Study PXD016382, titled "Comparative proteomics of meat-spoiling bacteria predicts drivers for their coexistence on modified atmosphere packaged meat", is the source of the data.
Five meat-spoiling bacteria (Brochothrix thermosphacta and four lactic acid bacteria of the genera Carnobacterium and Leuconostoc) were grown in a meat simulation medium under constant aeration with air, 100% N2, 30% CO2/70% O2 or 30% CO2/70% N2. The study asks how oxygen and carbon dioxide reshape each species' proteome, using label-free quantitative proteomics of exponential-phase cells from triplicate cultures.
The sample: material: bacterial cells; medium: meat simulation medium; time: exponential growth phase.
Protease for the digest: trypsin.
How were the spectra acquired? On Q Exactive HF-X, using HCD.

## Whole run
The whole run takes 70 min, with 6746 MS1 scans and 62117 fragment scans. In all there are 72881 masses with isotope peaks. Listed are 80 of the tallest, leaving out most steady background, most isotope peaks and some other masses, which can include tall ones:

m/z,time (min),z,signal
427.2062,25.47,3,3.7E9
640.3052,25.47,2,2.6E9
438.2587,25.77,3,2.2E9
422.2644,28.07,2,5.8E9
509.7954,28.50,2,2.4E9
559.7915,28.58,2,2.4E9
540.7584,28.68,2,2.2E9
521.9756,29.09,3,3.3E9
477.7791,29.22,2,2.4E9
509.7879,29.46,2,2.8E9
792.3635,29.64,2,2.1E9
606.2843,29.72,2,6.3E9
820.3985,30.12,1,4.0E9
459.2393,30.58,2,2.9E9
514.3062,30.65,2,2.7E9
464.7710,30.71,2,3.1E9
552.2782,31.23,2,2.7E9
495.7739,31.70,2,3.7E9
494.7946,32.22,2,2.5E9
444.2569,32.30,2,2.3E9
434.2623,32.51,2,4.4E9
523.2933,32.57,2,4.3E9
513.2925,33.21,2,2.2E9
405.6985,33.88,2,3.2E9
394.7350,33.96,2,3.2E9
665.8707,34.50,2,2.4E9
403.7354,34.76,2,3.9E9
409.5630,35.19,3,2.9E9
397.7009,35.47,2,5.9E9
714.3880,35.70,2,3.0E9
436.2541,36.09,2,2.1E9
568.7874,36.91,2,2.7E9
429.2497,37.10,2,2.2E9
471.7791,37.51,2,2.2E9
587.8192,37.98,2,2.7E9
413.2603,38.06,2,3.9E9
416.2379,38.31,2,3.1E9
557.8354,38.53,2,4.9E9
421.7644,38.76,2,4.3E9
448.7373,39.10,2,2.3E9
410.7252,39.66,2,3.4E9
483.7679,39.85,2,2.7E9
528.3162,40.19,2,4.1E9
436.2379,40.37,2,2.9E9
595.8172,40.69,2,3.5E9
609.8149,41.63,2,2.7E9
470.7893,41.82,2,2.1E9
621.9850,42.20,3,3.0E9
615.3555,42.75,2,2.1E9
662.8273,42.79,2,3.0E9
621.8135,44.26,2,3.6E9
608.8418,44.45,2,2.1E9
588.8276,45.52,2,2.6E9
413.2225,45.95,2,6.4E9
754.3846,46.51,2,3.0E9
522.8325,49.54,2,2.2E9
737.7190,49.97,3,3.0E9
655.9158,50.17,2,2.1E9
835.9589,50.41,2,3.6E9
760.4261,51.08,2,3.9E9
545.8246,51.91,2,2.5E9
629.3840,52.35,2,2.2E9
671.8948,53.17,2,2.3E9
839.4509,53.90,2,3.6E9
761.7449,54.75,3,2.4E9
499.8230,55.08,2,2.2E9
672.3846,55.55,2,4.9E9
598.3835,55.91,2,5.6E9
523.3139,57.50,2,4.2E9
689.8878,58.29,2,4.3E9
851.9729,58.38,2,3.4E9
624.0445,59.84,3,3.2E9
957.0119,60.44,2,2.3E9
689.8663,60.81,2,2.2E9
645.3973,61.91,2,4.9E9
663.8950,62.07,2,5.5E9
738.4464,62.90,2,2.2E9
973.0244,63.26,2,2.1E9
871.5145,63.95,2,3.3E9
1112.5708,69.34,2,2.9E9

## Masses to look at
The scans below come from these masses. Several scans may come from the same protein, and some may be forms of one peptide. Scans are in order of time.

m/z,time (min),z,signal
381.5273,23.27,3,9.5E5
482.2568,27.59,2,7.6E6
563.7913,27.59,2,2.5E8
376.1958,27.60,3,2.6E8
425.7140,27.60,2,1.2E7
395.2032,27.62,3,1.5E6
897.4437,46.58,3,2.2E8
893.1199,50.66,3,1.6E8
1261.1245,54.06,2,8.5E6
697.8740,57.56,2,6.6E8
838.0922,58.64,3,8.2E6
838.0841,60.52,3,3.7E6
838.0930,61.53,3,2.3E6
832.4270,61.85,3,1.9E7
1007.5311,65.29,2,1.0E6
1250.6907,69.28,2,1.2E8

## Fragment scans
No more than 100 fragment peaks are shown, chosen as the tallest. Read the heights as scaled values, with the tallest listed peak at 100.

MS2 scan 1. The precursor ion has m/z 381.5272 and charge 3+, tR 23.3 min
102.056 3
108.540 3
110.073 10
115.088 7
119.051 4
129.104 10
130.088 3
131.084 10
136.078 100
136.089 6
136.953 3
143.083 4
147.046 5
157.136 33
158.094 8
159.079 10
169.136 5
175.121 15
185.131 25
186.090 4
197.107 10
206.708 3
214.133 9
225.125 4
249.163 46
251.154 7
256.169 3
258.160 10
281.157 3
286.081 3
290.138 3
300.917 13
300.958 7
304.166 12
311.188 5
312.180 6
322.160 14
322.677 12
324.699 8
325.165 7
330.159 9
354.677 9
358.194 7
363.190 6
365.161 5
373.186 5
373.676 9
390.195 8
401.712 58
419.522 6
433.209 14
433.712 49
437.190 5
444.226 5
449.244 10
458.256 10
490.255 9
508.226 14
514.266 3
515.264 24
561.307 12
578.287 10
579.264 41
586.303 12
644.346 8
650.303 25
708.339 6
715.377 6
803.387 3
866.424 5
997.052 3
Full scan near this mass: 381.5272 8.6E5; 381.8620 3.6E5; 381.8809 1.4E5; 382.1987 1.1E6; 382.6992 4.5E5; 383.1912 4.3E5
Best match: YISAM(ox)KEER (99%)
Peak labels:
  136.078 imm(Y)
  401.712 y7-CH4SO++
  433.712 y7++
  249.163 a2
  175.121 y1
  433.209 y3
  304.166 y2
  322.677 y5-CH4SO++
  561.307 y4
  458.256 y8-CH4SO++
  490.255 y8++
  354.677 y5++
  644.346 y5-CH4SO
  158.094 y1-NH3
  390.195 y6++
  358.194 y6-CH4SO++
  708.339 y5
  866.424 y7
  102.056 imm(E)
  281.157 y4++
Likely interfering peptide: LAAADM(ox)R, charge 2, m/z 382.20; its peaks: b2 185.131, b3 256.169, y2 322.160, y3 437.190, y4 508.226, y5 579.264, y6 650.303

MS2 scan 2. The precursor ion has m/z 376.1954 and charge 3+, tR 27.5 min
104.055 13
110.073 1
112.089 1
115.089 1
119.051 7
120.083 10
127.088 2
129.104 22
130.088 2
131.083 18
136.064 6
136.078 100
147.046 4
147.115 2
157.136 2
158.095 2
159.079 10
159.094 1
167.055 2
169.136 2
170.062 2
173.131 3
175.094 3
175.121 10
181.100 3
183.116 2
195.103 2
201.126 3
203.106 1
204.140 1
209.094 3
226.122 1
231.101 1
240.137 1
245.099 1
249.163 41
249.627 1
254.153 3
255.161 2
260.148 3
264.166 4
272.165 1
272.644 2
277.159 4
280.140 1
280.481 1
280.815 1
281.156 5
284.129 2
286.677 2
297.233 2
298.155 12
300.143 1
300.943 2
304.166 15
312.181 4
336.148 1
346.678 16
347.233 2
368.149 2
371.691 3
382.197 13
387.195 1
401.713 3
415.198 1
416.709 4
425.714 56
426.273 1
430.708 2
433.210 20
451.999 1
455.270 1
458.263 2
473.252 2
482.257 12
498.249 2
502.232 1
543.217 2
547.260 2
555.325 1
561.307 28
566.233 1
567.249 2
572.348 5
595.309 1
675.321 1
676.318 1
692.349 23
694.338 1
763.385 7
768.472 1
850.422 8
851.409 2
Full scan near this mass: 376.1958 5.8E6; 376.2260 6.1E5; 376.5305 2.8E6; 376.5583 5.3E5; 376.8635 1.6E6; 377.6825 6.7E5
Relative to scan 1, the neutral mass is about 16.00 Da lighter. Shared peaks include scan 1's y1, y2, y3, y4 and y4++. Moved by the same mass, divided by the ion's charge: scan 1's y5 to 692.349, y5++ to 346.678, y6++ to 382.197, y7 to 850.422, y7++ to 425.714.
Best match: YISAMKEER (99%)
Peak labels:
  136.078 imm(Y)
  425.714 y7++
  249.163 a2
  561.307 y4
  692.349 y5
  433.210 y3
  131.083 internal SA-CO
  346.678 y5++
  304.166 y2
  104.055 imm(M)
  382.197 y6++
  482.257 y8++
  175.121 y1
  159.079 internal SA
  850.422 y7
  763.385 y6
  281.156 y4++
  416.709 y7-H2O++
  277.159 b2
  260.148 internal MK
  201.126 internal IS
  254.153 internal ISA-H2O
  173.131 internal IS-CO
  183.116 internal IS-H2O
  272.644 y4-NH3++
  473.252 y8-H2O++
  158.095 y1-NH3
  272.165 internal ISA
  415.198 y3-H2O
  387.195 internal KEE
  675.321 y5-NH3
  112.089 imm(R-NH3)
Likely interfering peptide: TEKPVPQSLK, charge 3, m/z 376.23; its peaks: y1 147.115, b2 231.101, y3 347.233, b5 555.325, y5 572.348, y7 768.472

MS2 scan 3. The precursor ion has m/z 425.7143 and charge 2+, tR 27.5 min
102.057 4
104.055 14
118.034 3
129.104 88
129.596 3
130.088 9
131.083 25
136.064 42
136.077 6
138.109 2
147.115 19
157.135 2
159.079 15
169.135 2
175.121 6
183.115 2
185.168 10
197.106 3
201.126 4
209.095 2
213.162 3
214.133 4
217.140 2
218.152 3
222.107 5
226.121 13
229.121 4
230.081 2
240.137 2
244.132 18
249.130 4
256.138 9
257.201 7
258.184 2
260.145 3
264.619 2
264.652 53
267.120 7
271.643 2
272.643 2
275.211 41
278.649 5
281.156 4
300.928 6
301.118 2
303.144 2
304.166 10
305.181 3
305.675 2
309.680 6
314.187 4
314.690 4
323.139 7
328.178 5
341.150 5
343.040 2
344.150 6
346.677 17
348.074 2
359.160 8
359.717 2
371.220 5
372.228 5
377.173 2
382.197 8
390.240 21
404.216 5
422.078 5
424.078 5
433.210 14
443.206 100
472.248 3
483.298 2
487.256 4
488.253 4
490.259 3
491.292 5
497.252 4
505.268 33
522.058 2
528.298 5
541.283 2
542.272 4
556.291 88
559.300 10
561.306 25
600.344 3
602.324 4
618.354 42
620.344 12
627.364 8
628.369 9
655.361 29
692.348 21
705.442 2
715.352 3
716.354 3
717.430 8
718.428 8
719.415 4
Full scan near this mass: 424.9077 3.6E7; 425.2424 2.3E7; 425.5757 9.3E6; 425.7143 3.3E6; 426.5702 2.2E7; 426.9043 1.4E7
Relative to scan 2, this peptide measures about 276.15 Da lighter. The two peak together, so the shorter may have broken off the longer in the ion source. Recurring here: that scan's y1, y2, y3, y4, y4++, y5, y5++ and y6++.
Best match: SAMKEER (85%)
Peak labels:
  131.083 a2
  561.306 y4
  692.348 y5
  346.677 y5++
  159.079 b2
  104.055 imm(M)
  433.210 y3
  304.166 y2
  382.197 y6++
  175.121 y1
  102.057 imm(E)
  281.156 y4++
  272.643 y4-NH3++

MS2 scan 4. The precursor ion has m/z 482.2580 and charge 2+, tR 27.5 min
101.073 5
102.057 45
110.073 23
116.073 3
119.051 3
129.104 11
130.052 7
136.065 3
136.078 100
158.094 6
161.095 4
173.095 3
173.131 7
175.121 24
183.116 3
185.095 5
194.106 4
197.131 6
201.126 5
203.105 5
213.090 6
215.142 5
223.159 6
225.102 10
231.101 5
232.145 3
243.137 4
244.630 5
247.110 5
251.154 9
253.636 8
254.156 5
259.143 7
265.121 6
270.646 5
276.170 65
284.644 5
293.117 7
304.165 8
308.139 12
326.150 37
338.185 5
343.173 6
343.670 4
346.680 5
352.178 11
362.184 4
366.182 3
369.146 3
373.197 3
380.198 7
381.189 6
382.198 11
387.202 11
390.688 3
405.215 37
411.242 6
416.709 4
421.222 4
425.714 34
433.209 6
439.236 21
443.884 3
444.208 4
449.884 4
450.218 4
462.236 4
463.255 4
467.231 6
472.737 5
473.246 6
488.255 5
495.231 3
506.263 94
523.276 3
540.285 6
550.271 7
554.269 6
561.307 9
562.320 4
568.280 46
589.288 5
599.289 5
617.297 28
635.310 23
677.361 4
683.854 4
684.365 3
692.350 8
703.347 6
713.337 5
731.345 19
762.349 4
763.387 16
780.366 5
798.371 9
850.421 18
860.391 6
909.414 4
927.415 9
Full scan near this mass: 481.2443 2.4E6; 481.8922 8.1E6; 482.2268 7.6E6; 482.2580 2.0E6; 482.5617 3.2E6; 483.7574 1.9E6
Against scan 3, this peptide measures about 113.09 Da heavier. The two peak together, so the shorter may have broken off the longer in the ion source. The peaks in common include that scan's y1, y2, y3, y4, y5, y5++ and y6++.
Best match: ISAMKEER (99%)
Peak labels:
  102.057 imm(E)
  425.714 y7++
  175.121 y1
  850.421 y7
  763.387 y6
  382.198 y6++
  561.307 y4
  692.350 y5
  304.165 y2
  173.131 a2
  473.246 precursor-H2O++
  158.094 y1-NH3
  433.209 y3
  346.680 y5++
  254.156 b3-H2O
  201.126 b2
  416.709 y7-H2O++
  183.116 b2-H2O

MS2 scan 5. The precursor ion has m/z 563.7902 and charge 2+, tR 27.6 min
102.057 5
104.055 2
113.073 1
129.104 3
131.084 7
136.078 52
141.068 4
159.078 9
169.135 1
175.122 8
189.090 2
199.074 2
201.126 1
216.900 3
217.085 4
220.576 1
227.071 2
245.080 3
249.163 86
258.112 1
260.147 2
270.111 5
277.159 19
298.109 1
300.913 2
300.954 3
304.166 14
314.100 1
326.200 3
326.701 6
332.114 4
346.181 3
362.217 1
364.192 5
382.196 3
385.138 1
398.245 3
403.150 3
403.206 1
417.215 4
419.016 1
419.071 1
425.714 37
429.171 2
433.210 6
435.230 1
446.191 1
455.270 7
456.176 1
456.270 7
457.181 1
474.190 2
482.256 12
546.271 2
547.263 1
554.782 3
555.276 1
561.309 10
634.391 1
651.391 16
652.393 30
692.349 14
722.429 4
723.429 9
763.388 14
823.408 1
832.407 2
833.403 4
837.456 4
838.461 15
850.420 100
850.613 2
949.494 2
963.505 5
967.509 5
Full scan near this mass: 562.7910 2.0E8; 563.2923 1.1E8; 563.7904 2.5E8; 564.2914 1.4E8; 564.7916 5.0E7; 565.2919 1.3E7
Same neutral mass as scan 2, at another charge and at about the same time. Recurring here: scan 2's y3, y4, y5, y6, y6++, y7, y7++ and y8++.
Best match: YISAMKEER (99%)
Peak labels:
  850.420 y7
  249.163 a2
  136.078 imm(Y)
  425.714 y7++
  277.159 b2
  763.388 y6
  304.166 y2
  692.349 y5
  482.256 y8++
  561.309 y4
  175.122 y1
  433.210 y3
  364.192 b3
  963.505 y8
  102.057 imm(E)
  417.215 b4-H2O
  554.782 precursor-H2O++
  382.196 y6++
  346.181 b3-H2O
  832.407 y7-H2O
  104.055 imm(M)
  260.147 internal MK
  435.230 b4
  555.276 precursor-NH3++
  823.408 b7
  201.126 internal IS
  403.206 b7-H2O++
Likely interfering peptide: ASEDAPVGPGPK, charge 2, m/z 562.79; its peaks: b2 159.078, y4 398.245, b4 403.150, y5 455.270, b5 474.190, y7 651.391, y8 722.429, y9 837.456

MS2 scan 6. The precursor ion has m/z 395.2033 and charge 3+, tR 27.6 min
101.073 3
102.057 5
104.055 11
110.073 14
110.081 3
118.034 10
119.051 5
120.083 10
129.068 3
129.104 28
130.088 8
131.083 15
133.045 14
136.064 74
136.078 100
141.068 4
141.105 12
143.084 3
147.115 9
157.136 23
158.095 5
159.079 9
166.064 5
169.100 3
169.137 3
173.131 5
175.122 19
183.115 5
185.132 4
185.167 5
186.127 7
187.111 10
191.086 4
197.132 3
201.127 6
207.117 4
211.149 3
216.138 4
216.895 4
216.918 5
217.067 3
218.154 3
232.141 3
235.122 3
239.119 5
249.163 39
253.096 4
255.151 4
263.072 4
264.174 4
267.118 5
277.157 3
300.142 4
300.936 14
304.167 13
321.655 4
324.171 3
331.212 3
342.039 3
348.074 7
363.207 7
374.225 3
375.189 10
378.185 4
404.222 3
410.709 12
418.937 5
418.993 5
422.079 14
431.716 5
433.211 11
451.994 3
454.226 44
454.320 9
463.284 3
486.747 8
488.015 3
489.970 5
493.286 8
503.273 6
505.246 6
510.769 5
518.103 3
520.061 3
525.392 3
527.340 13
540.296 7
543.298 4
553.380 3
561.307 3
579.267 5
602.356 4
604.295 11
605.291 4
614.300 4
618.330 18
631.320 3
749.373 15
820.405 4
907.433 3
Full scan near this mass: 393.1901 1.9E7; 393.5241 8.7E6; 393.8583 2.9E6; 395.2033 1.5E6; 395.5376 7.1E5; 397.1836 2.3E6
Best match: YISAMK(cam)EER (50%); alternatively YISAM(cam)KEER (25%)
Peak labels for the leading candidate:
  136.078 imm(Y)
  454.226 y7++
  249.163 a2
  175.122 y1
  618.330 y4
  749.373 y5
  304.167 y2
  410.709 y6++
  104.055 imm(M)
  433.211 y3
  375.189 y5++
  505.246 b8++
  510.769 y8++
  431.716 b7-H2O++
  158.095 y1-NH3
  102.057 imm(E)
  820.405 y6
  277.157 b2

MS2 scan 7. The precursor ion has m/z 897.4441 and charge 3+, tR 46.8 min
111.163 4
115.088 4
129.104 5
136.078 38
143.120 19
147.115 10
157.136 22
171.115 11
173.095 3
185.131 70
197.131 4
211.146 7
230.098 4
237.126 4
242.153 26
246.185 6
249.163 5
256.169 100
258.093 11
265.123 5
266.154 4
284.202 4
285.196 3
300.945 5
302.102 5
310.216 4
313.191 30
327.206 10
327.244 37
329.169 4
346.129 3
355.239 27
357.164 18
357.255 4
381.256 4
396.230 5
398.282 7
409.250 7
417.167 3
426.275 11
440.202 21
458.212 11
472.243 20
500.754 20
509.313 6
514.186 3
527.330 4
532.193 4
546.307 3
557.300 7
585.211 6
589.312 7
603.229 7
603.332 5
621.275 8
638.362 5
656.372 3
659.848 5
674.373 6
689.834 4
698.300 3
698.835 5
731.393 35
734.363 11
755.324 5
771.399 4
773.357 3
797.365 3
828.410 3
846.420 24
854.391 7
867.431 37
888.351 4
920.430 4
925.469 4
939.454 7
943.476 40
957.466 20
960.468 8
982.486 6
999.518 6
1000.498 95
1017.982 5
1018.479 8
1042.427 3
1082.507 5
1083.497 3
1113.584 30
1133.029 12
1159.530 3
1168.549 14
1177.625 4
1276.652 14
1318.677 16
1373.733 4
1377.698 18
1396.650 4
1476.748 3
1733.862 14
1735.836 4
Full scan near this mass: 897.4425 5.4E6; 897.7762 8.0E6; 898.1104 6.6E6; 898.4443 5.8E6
Best match: IAAVATEDGEPC(cam)VTYIGPN(deam)GAGHYVK (99%)
Peak labels:
  256.169 b3
  1000.498 y10
  185.131 b2
  943.476 y9
  136.078 imm(Y)
  327.244 a4
  867.431 y16++
  731.393 y7
  313.191 internal AAVA
  1113.584 y11
  355.239 b4
  242.153 internal AAV
  846.420 y8
  157.136 a2
  472.243 y9++
  957.466 b10
  500.754 y10++
  143.120 internal AV-CO
  357.164 internal PC(cam)V
  1377.698 y13
  1168.549 y22++
  1276.652 y12
  1733.862 y16
  1133.029 y21++
  171.115 internal AV
  458.212 internal PC(cam)VT
  258.093 internal PC(cam)
  426.275 b5
  734.363 internal PC(cam)VTYI
  147.115 y1
  1018.479 y19++ 13C
  621.275 internal PC(cam)VTY
  960.468 y18++
  939.454 b10-H2O
  398.282 a5
  409.250 y3
  557.300 y11++
  674.373 y6
  509.313 b6-H2O
  246.185 y2
  1017.982 y19++
  1082.507 y20++
  129.104 y1-H2O
  638.362 b7-H2O
  265.123 internal TY
  603.332 y5
  302.102 internal EDG
  237.126 internal TY-CO
  771.399 b8
  230.098 internal PC(cam)-CO
  1396.650 b14-H2O
  527.330 b6
  656.372 b7
  828.410 b9
  417.167 internal ATED
  546.307 y4
  346.129 internal TED
  173.095 internal AT
  1159.530 y22-H2O++

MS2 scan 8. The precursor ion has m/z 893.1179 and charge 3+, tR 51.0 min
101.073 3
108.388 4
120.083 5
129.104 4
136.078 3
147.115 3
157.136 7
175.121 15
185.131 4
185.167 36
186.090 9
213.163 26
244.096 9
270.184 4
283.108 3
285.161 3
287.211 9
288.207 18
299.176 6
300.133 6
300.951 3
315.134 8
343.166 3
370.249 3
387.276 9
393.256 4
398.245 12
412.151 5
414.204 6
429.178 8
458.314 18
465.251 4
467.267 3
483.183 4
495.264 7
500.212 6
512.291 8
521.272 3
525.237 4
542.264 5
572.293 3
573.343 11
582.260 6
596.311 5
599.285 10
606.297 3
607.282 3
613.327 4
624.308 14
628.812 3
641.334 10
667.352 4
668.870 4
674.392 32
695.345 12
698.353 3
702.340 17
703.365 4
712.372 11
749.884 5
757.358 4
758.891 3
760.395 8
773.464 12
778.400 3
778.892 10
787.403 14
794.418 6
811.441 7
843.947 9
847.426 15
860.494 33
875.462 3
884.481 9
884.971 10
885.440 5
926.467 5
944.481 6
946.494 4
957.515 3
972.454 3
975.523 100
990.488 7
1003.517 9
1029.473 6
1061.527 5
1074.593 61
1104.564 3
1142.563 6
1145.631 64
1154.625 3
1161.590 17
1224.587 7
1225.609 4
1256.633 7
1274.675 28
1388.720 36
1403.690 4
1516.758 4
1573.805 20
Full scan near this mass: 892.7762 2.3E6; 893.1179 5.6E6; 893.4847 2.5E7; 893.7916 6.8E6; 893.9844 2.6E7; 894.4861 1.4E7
Best match: RNEELDQSGINFIGTGVSGGEEGALK (99%)
Peak labels:
  1274.675 y14
  1161.590 y13
  702.340 b12++
  847.426 y9
  1003.517 y11
  760.395 y8
  1142.563 b10
  1029.473 b9
  120.083 imm(F)
  749.884 b13-H2O++
  703.365 y7
  129.104 y1-H2O
  1516.758 b13
  946.494 y10
  757.358 b6
  1104.564 y12
  101.073 imm(Q)
  370.249 y4-H2O
  972.454 b8
  572.293 y13-H2O++
  147.115 y1
Likely interfering peptide: VIGQNEAVDSVTDAVIR, charge 2, m/z 893.48; its peaks: y1 175.121, b2 213.163, b3 270.184, y2 288.207, y3 387.276, b4 398.245, y4 458.314, b5 512.291, y5 573.343, b6 641.334, y6 674.392, b7 712.372, y7 773.464, b8 811.441, y8 860.494, b9 926.467, y9 975.523, y10 1074.593, y11 1145.631, y13 1388.720, y15 1573.805

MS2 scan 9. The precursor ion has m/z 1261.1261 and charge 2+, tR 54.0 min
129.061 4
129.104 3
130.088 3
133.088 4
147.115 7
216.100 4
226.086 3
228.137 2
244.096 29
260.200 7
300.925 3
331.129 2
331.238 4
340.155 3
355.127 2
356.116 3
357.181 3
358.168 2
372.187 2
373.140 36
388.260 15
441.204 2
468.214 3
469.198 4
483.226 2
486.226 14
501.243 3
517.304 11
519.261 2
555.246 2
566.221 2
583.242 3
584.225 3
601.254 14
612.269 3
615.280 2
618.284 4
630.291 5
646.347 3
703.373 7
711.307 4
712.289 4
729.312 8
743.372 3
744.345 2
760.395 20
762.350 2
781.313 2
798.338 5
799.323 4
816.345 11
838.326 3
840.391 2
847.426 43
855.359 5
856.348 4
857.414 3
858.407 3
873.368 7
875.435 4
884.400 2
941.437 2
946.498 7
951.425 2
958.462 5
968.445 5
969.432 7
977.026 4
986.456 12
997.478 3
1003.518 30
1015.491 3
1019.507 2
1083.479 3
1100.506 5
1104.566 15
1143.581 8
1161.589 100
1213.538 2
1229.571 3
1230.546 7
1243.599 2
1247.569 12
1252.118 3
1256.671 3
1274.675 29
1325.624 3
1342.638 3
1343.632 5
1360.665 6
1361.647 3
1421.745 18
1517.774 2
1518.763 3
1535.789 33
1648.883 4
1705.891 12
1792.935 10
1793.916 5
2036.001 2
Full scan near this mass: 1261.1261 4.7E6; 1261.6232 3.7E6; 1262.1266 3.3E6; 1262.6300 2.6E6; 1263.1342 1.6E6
Against scan 8, this peptide measures about 156.09 Da lighter. Shared peaks include scan 8's y7, y8, y9, y10, y11, y12, y13 and y14. Shifted by that mass: that scan's b6 to 601.254 (b5 here), b8 to 816.345 (b7 here), b9 to 873.368 (b8 here), b10 to 986.456 (b9 here), b13 to 1360.665 (b12 here).
Best match: NEELDQSGINFIGTGVSGGEEGALK (99%)
Peak labels:
  1161.589 y13
  847.426 y9
  373.140 b3
  1535.789 y16
  1003.518 y11
  244.096 b2
  1274.675 y14
  760.395 y8
  1421.745 y15
  1104.566 y12
  388.260 y4
  486.226 b4
  601.254 b5
  1705.891 y18
  1247.569 b11
  986.456 b9
  517.304 y5
  816.345 b7
  1792.935 y19
  1143.581 y13-H2O
  729.312 b6
  969.432 b9-NH3
  260.200 y2
  703.373 y7
  147.115 y1
  946.498 y10
  873.368 b8
  1230.546 b11-NH3
  1360.665 b12
  1343.632 b12-NH3
  1100.506 b10
  855.359 b8-H2O
  958.462 a9
  968.445 b9-H2O
  798.338 b7-H2O
  216.100 a2
  856.348 b8-NH3
  799.323 b7-NH3
  712.289 b6-NH3
  711.307 b6-H2O
  469.198 b4-NH3
  1648.883 y17
  331.238 y3
  1518.763 y16-NH3
  356.116 b3-NH3
  340.155 internal ELD-H2O
  130.088 y1-NH3
  1252.118 precursor-H2O++
  1342.638 b12-H2O
  468.214 b4-H2O
  226.086 b2-H2O
  646.347 y6
  357.181 internal LDQ
  1256.671 y14-H2O
  1083.479 b10-NH3
  583.242 b5-H2O
  584.225 b5-NH3
  743.372 y8-NH3
  129.104 y1-H2O
  355.127 b3-H2O
  228.137 internal IN
  358.168 internal ELD
  2036.001 y21
  1517.774 y16-H2O
  331.129 internal DQS

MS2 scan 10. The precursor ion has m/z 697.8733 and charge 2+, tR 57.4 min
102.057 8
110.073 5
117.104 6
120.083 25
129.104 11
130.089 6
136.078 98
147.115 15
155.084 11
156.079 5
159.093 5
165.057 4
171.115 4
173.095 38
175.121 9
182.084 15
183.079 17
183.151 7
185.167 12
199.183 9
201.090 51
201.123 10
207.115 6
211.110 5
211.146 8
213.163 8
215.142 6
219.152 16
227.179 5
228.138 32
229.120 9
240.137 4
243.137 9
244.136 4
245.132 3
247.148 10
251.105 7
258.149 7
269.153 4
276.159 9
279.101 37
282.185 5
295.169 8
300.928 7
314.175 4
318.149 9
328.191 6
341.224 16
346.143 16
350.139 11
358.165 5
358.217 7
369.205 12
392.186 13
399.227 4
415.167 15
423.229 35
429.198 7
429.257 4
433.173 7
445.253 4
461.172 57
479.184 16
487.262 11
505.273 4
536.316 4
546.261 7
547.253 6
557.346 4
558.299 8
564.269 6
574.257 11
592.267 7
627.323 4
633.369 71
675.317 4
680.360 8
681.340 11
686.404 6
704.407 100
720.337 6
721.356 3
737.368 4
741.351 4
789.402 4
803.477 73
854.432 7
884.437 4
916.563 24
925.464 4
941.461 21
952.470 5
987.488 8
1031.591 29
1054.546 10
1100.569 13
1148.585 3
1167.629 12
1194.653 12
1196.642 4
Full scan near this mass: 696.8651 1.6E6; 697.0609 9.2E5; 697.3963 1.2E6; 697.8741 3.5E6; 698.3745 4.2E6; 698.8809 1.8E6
Best match: EAYDLVAPIFEK (99%)
Peak labels:
  704.407 y6
  136.078 imm(Y)
  803.477 y7
  633.369 y5
  461.172 b4-H2O
  201.090 b2
  173.095 a2
  279.101 internal YD
  423.229 y3
  1031.591 y9
  120.083 imm(F)
  916.563 y8
  183.079 b2-H2O
  346.143 b3-H2O
  479.184 b4
  147.115 y1
  392.186 internal YDL
  1194.653 y10
  185.167 internal LV-CO
  350.139 internal AYD
  487.262 internal PIFE
  129.104 y1-H2O
  574.257 b5-H2O
  276.159 y2
  229.120 internal DL
  213.163 internal LV
  211.146 internal PI
  102.057 a1
  183.151 internal PI-CO
  358.217 internal PIF
  251.105 internal YD-CO
  592.267 b5
  258.149 y2-H2O
  328.191 internal DLV
  130.089 y1-NH3
  282.185 internal API
  429.257 internal APIF
  171.115 internal VA
  399.227 internal DLVA
  536.316 y4

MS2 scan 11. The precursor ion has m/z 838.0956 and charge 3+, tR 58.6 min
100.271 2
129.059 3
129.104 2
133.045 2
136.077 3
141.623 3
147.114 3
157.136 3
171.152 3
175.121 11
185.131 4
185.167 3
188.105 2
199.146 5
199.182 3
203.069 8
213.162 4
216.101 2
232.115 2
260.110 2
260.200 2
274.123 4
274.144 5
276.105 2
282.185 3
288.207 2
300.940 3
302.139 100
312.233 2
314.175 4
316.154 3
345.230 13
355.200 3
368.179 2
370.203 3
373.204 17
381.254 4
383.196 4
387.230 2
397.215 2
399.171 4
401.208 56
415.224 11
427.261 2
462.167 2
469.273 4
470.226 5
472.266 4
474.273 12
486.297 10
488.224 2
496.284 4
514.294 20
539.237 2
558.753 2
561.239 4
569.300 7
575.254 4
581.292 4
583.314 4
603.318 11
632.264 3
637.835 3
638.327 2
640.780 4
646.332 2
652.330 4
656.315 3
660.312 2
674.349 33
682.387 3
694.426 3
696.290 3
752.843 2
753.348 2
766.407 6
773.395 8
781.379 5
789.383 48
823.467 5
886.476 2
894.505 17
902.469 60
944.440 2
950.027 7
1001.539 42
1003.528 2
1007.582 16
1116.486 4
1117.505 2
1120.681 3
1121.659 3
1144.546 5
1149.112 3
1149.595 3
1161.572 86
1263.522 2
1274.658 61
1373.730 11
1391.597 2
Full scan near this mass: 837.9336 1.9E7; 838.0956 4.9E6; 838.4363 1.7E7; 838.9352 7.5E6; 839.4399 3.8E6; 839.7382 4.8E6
Best match: MVHNGIEYGDM(ox)QLIAESYALLK selected as M+1 (90%)
Peak labels:
  894.505 y8
  1007.582 y9
  823.467 y7
  781.379 b7
  652.330 b6
  1116.486 b10
  136.077 imm(Y)
  694.426 y6
  1120.681 y10
  696.290 b12++
  147.114 y1
  632.264 b11++
  944.440 b8
  129.104 y1-H2O
  753.348 b13++ 13C
  558.753 b10++
  539.237 b5
  1117.505 b20-H2O++
  752.843 b13++
  368.179 b3
  1391.597 b12
  260.200 y2
  1263.522 b11

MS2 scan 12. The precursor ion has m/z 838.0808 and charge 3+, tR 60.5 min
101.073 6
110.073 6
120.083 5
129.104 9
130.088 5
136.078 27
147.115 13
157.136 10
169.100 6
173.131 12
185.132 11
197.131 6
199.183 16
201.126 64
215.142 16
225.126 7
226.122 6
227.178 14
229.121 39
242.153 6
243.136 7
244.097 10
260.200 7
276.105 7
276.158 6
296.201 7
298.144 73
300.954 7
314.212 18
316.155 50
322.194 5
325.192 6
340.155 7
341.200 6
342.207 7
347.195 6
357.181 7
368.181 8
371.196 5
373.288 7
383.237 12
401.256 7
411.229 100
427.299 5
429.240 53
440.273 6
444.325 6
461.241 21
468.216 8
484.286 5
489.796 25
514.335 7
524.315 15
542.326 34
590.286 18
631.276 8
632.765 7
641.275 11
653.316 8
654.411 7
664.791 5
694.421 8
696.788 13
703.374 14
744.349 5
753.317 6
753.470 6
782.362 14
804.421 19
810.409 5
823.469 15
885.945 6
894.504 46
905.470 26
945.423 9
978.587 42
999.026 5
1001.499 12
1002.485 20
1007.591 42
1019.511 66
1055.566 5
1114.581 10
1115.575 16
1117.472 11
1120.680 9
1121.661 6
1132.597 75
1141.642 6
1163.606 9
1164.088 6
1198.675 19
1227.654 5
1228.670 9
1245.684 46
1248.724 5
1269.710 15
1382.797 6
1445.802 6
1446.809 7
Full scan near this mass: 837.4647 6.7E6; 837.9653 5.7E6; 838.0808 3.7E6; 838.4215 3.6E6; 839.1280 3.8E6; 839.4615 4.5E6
Best match: MVHN(deam)GIEYGDM(ox)QLIAESYALLK (95%)
Peak labels:
  894.504 y8
  1007.591 y9
  136.078 imm(Y)
  823.469 y7
  782.362 b7
  696.788 b12++
  147.115 y1
  1117.472 b10
  1120.680 y10
  945.423 b8
  129.104 y1-H2O
  694.421 y6
  368.181 b3
  653.316 b6
  1446.809 y13-CH4SO
  373.288 y3
  632.765 b11++
  260.200 y2
  101.073 imm(Q)
  444.325 y4
  110.073 imm(H)
  130.088 y1-NH3
  1248.724 y11
  427.299 y4-NH3

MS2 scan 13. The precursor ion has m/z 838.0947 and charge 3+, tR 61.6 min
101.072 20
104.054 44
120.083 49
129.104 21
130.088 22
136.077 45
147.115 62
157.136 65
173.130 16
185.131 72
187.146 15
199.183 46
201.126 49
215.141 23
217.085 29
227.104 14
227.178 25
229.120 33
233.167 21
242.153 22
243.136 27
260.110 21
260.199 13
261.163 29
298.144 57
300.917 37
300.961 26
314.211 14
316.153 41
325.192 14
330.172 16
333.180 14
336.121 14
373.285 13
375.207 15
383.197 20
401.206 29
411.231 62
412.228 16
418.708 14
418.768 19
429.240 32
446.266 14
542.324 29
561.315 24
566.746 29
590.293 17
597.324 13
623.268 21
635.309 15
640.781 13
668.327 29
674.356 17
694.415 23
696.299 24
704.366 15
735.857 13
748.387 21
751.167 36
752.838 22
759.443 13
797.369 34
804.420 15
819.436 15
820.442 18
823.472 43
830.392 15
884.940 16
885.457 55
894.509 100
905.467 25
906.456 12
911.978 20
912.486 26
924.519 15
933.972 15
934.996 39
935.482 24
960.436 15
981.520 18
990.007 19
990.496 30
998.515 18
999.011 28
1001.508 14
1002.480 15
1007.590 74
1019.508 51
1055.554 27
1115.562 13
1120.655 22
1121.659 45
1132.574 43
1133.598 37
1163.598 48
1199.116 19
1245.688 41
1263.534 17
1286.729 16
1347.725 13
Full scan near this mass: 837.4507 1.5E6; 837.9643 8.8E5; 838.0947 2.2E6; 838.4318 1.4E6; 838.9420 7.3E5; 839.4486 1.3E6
Best match: M(ox)VHNGIEYGDMQLIAESYALLK selected as M+1 (80%); alternatively MVH(ox)NGIEYGDMQLIAESYALLK selected as M+1 (15%)
Peak labels for the leading candidate:
  894.509 y8
  1007.590 y9
  147.115 y1
  1121.659 y10 13C
  136.077 imm(Y)
  104.054 imm(M)
  823.472 y7
  797.369 b7
  566.746 b10++
  668.327 b6
  401.206 internal IAES
  999.011 y18-NH3++
  1055.554 y19-H2O++
  696.299 b12++
  694.415 y6
  1120.655 y10
  130.088 y1-NH3
  752.838 b13++
  623.268 b11-H2O++
  129.104 y1-H2O
  101.072 imm(Q)
  998.515 y18-H2O++
  1263.534 b11
  412.228 y7++
  187.146 y3++
  960.436 b8
  336.121 internal YGD
  260.199 y2
  373.285 y3

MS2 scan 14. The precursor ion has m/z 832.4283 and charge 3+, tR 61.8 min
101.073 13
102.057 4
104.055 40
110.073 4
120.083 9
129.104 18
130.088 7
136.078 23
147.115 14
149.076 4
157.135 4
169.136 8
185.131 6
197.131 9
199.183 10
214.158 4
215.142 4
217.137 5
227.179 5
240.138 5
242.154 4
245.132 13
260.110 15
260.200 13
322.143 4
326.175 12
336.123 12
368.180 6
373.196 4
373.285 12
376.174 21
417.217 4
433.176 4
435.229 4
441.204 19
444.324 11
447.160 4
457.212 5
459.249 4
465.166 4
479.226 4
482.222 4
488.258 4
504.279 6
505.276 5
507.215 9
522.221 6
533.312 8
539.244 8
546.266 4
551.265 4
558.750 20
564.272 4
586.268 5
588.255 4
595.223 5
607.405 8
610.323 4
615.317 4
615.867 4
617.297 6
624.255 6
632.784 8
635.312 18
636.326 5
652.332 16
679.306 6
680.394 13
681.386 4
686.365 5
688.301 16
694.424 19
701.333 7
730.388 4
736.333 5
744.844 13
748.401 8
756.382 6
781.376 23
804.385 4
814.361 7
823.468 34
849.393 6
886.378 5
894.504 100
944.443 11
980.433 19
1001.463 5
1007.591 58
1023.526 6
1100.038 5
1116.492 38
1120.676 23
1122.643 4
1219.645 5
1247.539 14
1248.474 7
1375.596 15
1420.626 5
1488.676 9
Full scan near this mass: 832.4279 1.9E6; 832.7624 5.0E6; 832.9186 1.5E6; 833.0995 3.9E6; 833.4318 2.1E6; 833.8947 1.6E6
Relative to scan 12, the neutral mass is about 16.96 Da lighter. Shared peaks include scan 12's y2, y3, y4, y6, y7, y8, y9 and y10. Shifted by that mass, divided by the ion's charge: that scan's b12++ to 688.301.
Best match: MVHNGIEYGDMQLIAESYALLK (99%)
Peak labels:
  894.504 y8
  1007.591 y9
  104.055 imm(M)
  1116.492 b10
  823.468 y7
  1120.676 y10
  136.078 imm(Y)
  781.376 b7
  558.750 b10++
  694.424 y6
  129.104 y1-H2O
  688.301 b12++
  652.332 b6
  1375.596 b12
  260.110 internal MQ
  1247.539 b11
  147.115 y1
  260.200 y2
  744.844 b13++
  101.073 imm(Q)
  373.285 y3
  336.123 internal YGD
  444.324 y4
  944.443 b8
  199.183 internal LI-CO
  1488.676 b13
  539.244 b5
  130.088 y1-NH3
  185.131 internal IA
  368.180 b3
  522.221 b5-NH3
  736.333 b13-NH3++
  1001.463 b9
  227.179 internal LI
  242.154 internal QL
  157.135 internal IA-CO
  322.143 internal SYA
  373.196 internal MQL
  681.386 y12-H2O++
  482.222 b4
  214.158 internal QL-CO
  465.166 internal EYGD
  615.867 y11-H2O++
  110.073 imm(H)
  435.229 internal SYAL
  102.057 imm(E)

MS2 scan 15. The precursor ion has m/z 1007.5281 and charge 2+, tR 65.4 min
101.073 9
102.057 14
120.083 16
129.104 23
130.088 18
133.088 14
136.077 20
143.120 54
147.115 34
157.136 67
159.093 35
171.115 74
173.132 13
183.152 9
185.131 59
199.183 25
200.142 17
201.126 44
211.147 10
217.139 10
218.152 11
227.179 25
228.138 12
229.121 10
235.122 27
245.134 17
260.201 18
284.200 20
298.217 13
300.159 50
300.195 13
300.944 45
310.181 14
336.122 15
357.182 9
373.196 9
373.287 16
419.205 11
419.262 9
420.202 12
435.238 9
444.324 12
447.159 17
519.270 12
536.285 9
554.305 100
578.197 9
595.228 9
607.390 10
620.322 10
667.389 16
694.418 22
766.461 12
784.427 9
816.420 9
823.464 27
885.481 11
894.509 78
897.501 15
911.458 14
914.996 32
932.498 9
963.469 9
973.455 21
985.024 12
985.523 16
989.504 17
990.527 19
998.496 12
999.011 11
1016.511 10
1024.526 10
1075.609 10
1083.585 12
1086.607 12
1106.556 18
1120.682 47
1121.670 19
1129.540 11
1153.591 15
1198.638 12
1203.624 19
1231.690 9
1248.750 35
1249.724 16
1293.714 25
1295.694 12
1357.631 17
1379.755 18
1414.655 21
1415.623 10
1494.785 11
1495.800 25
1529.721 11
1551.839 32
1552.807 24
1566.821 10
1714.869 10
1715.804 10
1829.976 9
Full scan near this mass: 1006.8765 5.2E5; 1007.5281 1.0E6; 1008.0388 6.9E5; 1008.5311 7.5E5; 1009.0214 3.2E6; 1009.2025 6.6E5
Relative to scan 14, the neutral mass is about 481.22 Da lighter. Shared peaks include scan 14's y1, y2, y3, y4, y6, y7, y8 and y10. Shifted by that mass: that scan's b6 to 171.115 (b2 here), b7 to 300.159 (b3 here).
Best match: GIEYGDMQLIAESYALLK (99%)
Peak labels:
  894.509 y8
  171.115 b2
  143.120 a2
  300.159 b3
  1120.682 y10
  1248.750 y11
  147.115 y1
  1551.839 y14
  823.464 y7
  129.104 y1-H2O
  694.418 y6
  136.077 imm(Y)
  260.201 y2
  130.088 y1-NH3
  1379.755 y12
  373.287 y3
  336.122 internal YGD
  102.057 imm(E)
  298.217 internal LIA
  444.324 y4
  1494.785 y13
  999.011 precursor-NH3++
  607.390 y5
  1714.869 y15
  373.196 internal MQL
  101.073 imm(Q)
  1231.690 y11-NH3

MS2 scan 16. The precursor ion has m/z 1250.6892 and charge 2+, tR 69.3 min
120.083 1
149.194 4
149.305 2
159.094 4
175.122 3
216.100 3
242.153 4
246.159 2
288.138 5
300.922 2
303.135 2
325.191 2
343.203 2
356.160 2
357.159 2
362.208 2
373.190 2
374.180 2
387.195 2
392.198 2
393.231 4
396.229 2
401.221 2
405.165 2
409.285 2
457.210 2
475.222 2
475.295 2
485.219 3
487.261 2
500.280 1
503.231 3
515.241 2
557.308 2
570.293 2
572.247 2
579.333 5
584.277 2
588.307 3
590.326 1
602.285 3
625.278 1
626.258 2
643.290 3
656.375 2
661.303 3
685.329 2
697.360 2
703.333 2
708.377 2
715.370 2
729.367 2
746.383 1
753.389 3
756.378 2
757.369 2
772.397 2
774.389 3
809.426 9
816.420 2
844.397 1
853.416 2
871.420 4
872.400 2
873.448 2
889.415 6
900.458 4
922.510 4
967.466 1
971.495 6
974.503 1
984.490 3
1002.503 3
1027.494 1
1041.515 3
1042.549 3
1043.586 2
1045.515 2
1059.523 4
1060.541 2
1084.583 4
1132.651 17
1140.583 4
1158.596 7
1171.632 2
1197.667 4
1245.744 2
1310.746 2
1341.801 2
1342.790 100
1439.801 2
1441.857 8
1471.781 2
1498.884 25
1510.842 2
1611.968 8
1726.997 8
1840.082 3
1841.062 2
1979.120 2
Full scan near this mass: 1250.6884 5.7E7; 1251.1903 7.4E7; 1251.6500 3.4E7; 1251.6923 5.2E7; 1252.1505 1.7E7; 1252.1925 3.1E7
Best match: WTSQSALDLGVPLPLITESVFAR (98%)
Peak labels:
  1342.790 y12
  1498.884 y14
  1132.651 y10
  809.426 y7
  1726.997 y16
  1441.857 y13
  1611.968 y15
  1158.596 b11
  889.415 b8
  579.333 y5
  288.138 b2
  1140.583 b11-H2O
  393.231 y3
  159.094 imm(W)
  1059.523 b10
  922.510 y8
  1840.082 y17
  503.231 b4
  774.389 b7
  1002.503 b9
  661.303 b6
  175.122 y1
  984.490 b9-H2O
  216.100 internal SQ
  1041.515 b10-H2O
  643.290 b6-H2O
  485.219 b4-H2O
  756.378 b7-H2O
  246.159 y2
  357.159 b3-H2O
  757.369 b7-NH3
  708.377 y6
  387.195 internal SALD
  1245.744 y11
  303.135 internal SQS
  120.083 imm(F)
  974.503 a9

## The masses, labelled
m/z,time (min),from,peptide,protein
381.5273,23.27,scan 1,YISAM(ox)KEER,"6-phosphogluconate dehydrogenase, decarboxylating (A0A2R8A235)"
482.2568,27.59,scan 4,ISAMKEER,"6-phosphogluconate dehydrogenase, decarboxylating (A0A2R8A235)"
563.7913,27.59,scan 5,YISAMKEER,"6-phosphogluconate dehydrogenase, decarboxylating (A0A2R8A235)"
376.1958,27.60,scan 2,YISAMKEER,"6-phosphogluconate dehydrogenase, decarboxylating (A0A2R8A235)"
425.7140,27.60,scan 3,SAMKEER,"6-phosphogluconate dehydrogenase, decarboxylating (A0A2R8A235)"
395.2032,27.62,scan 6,YISAMK(cam)EER (only a guess),"6-phosphogluconate dehydrogenase, decarboxylating (A0A2R8A235), if the peptide is right"
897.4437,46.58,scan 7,IAAVATEDGEPC(cam)VTYIGPN(deam)GAGHYVK,"6-phosphogluconate dehydrogenase, decarboxylating (A0A2R8A235)"
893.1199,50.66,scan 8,RNEELDQSGINFIGTGVSGGEEGALK,"6-phosphogluconate dehydrogenase, decarboxylating (A0A2R8A235)"
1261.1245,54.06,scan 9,NEELDQSGINFIGTGVSGGEEGALK,"6-phosphogluconate dehydrogenase, decarboxylating (A0A2R8A235)"
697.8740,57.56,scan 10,EAYDLVAPIFEK,"6-phosphogluconate dehydrogenase, decarboxylating (A0A2R8A235)"
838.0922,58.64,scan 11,MVHNGIEYGDM(ox)QLIAESYALLK selected as M+1,"6-phosphogluconate dehydrogenase, decarboxylating (A0A2R8A235)"
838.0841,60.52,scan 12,MVHN(deam)GIEYGDM(ox)QLIAESYALLK,"6-phosphogluconate dehydrogenase, decarboxylating (A0A2R8A235)"
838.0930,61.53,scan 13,M(ox)VHNGIEYGDMQLIAESYALLK selected as M+1 (site uncertain),"6-phosphogluconate dehydrogenase, decarboxylating (A0A2R8A235)"
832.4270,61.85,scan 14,MVHNGIEYGDMQLIAESYALLK,"6-phosphogluconate dehydrogenase, decarboxylating (A0A2R8A235)"
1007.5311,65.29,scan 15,GIEYGDMQLIAESYALLK,"6-phosphogluconate dehydrogenase, decarboxylating (A0A2R8A235)"
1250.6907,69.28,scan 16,WTSQSALDLGVPLPLITESVFAR,"6-phosphogluconate dehydrogenase, decarboxylating (A0A2R8A235)"

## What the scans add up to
- Scans 1, 2, 3, 4, 5, 7, 8, 9, 10, 11, 12, 13, 14, 15 and 16: 10 peptides of 6-phosphogluconate dehydrogenase, decarboxylating (CKN69_12565, A0A2R8A235). These scans cover residues 111-136, 147-206 and 267-298 of its 475 residues. Scan 6 may belong here too.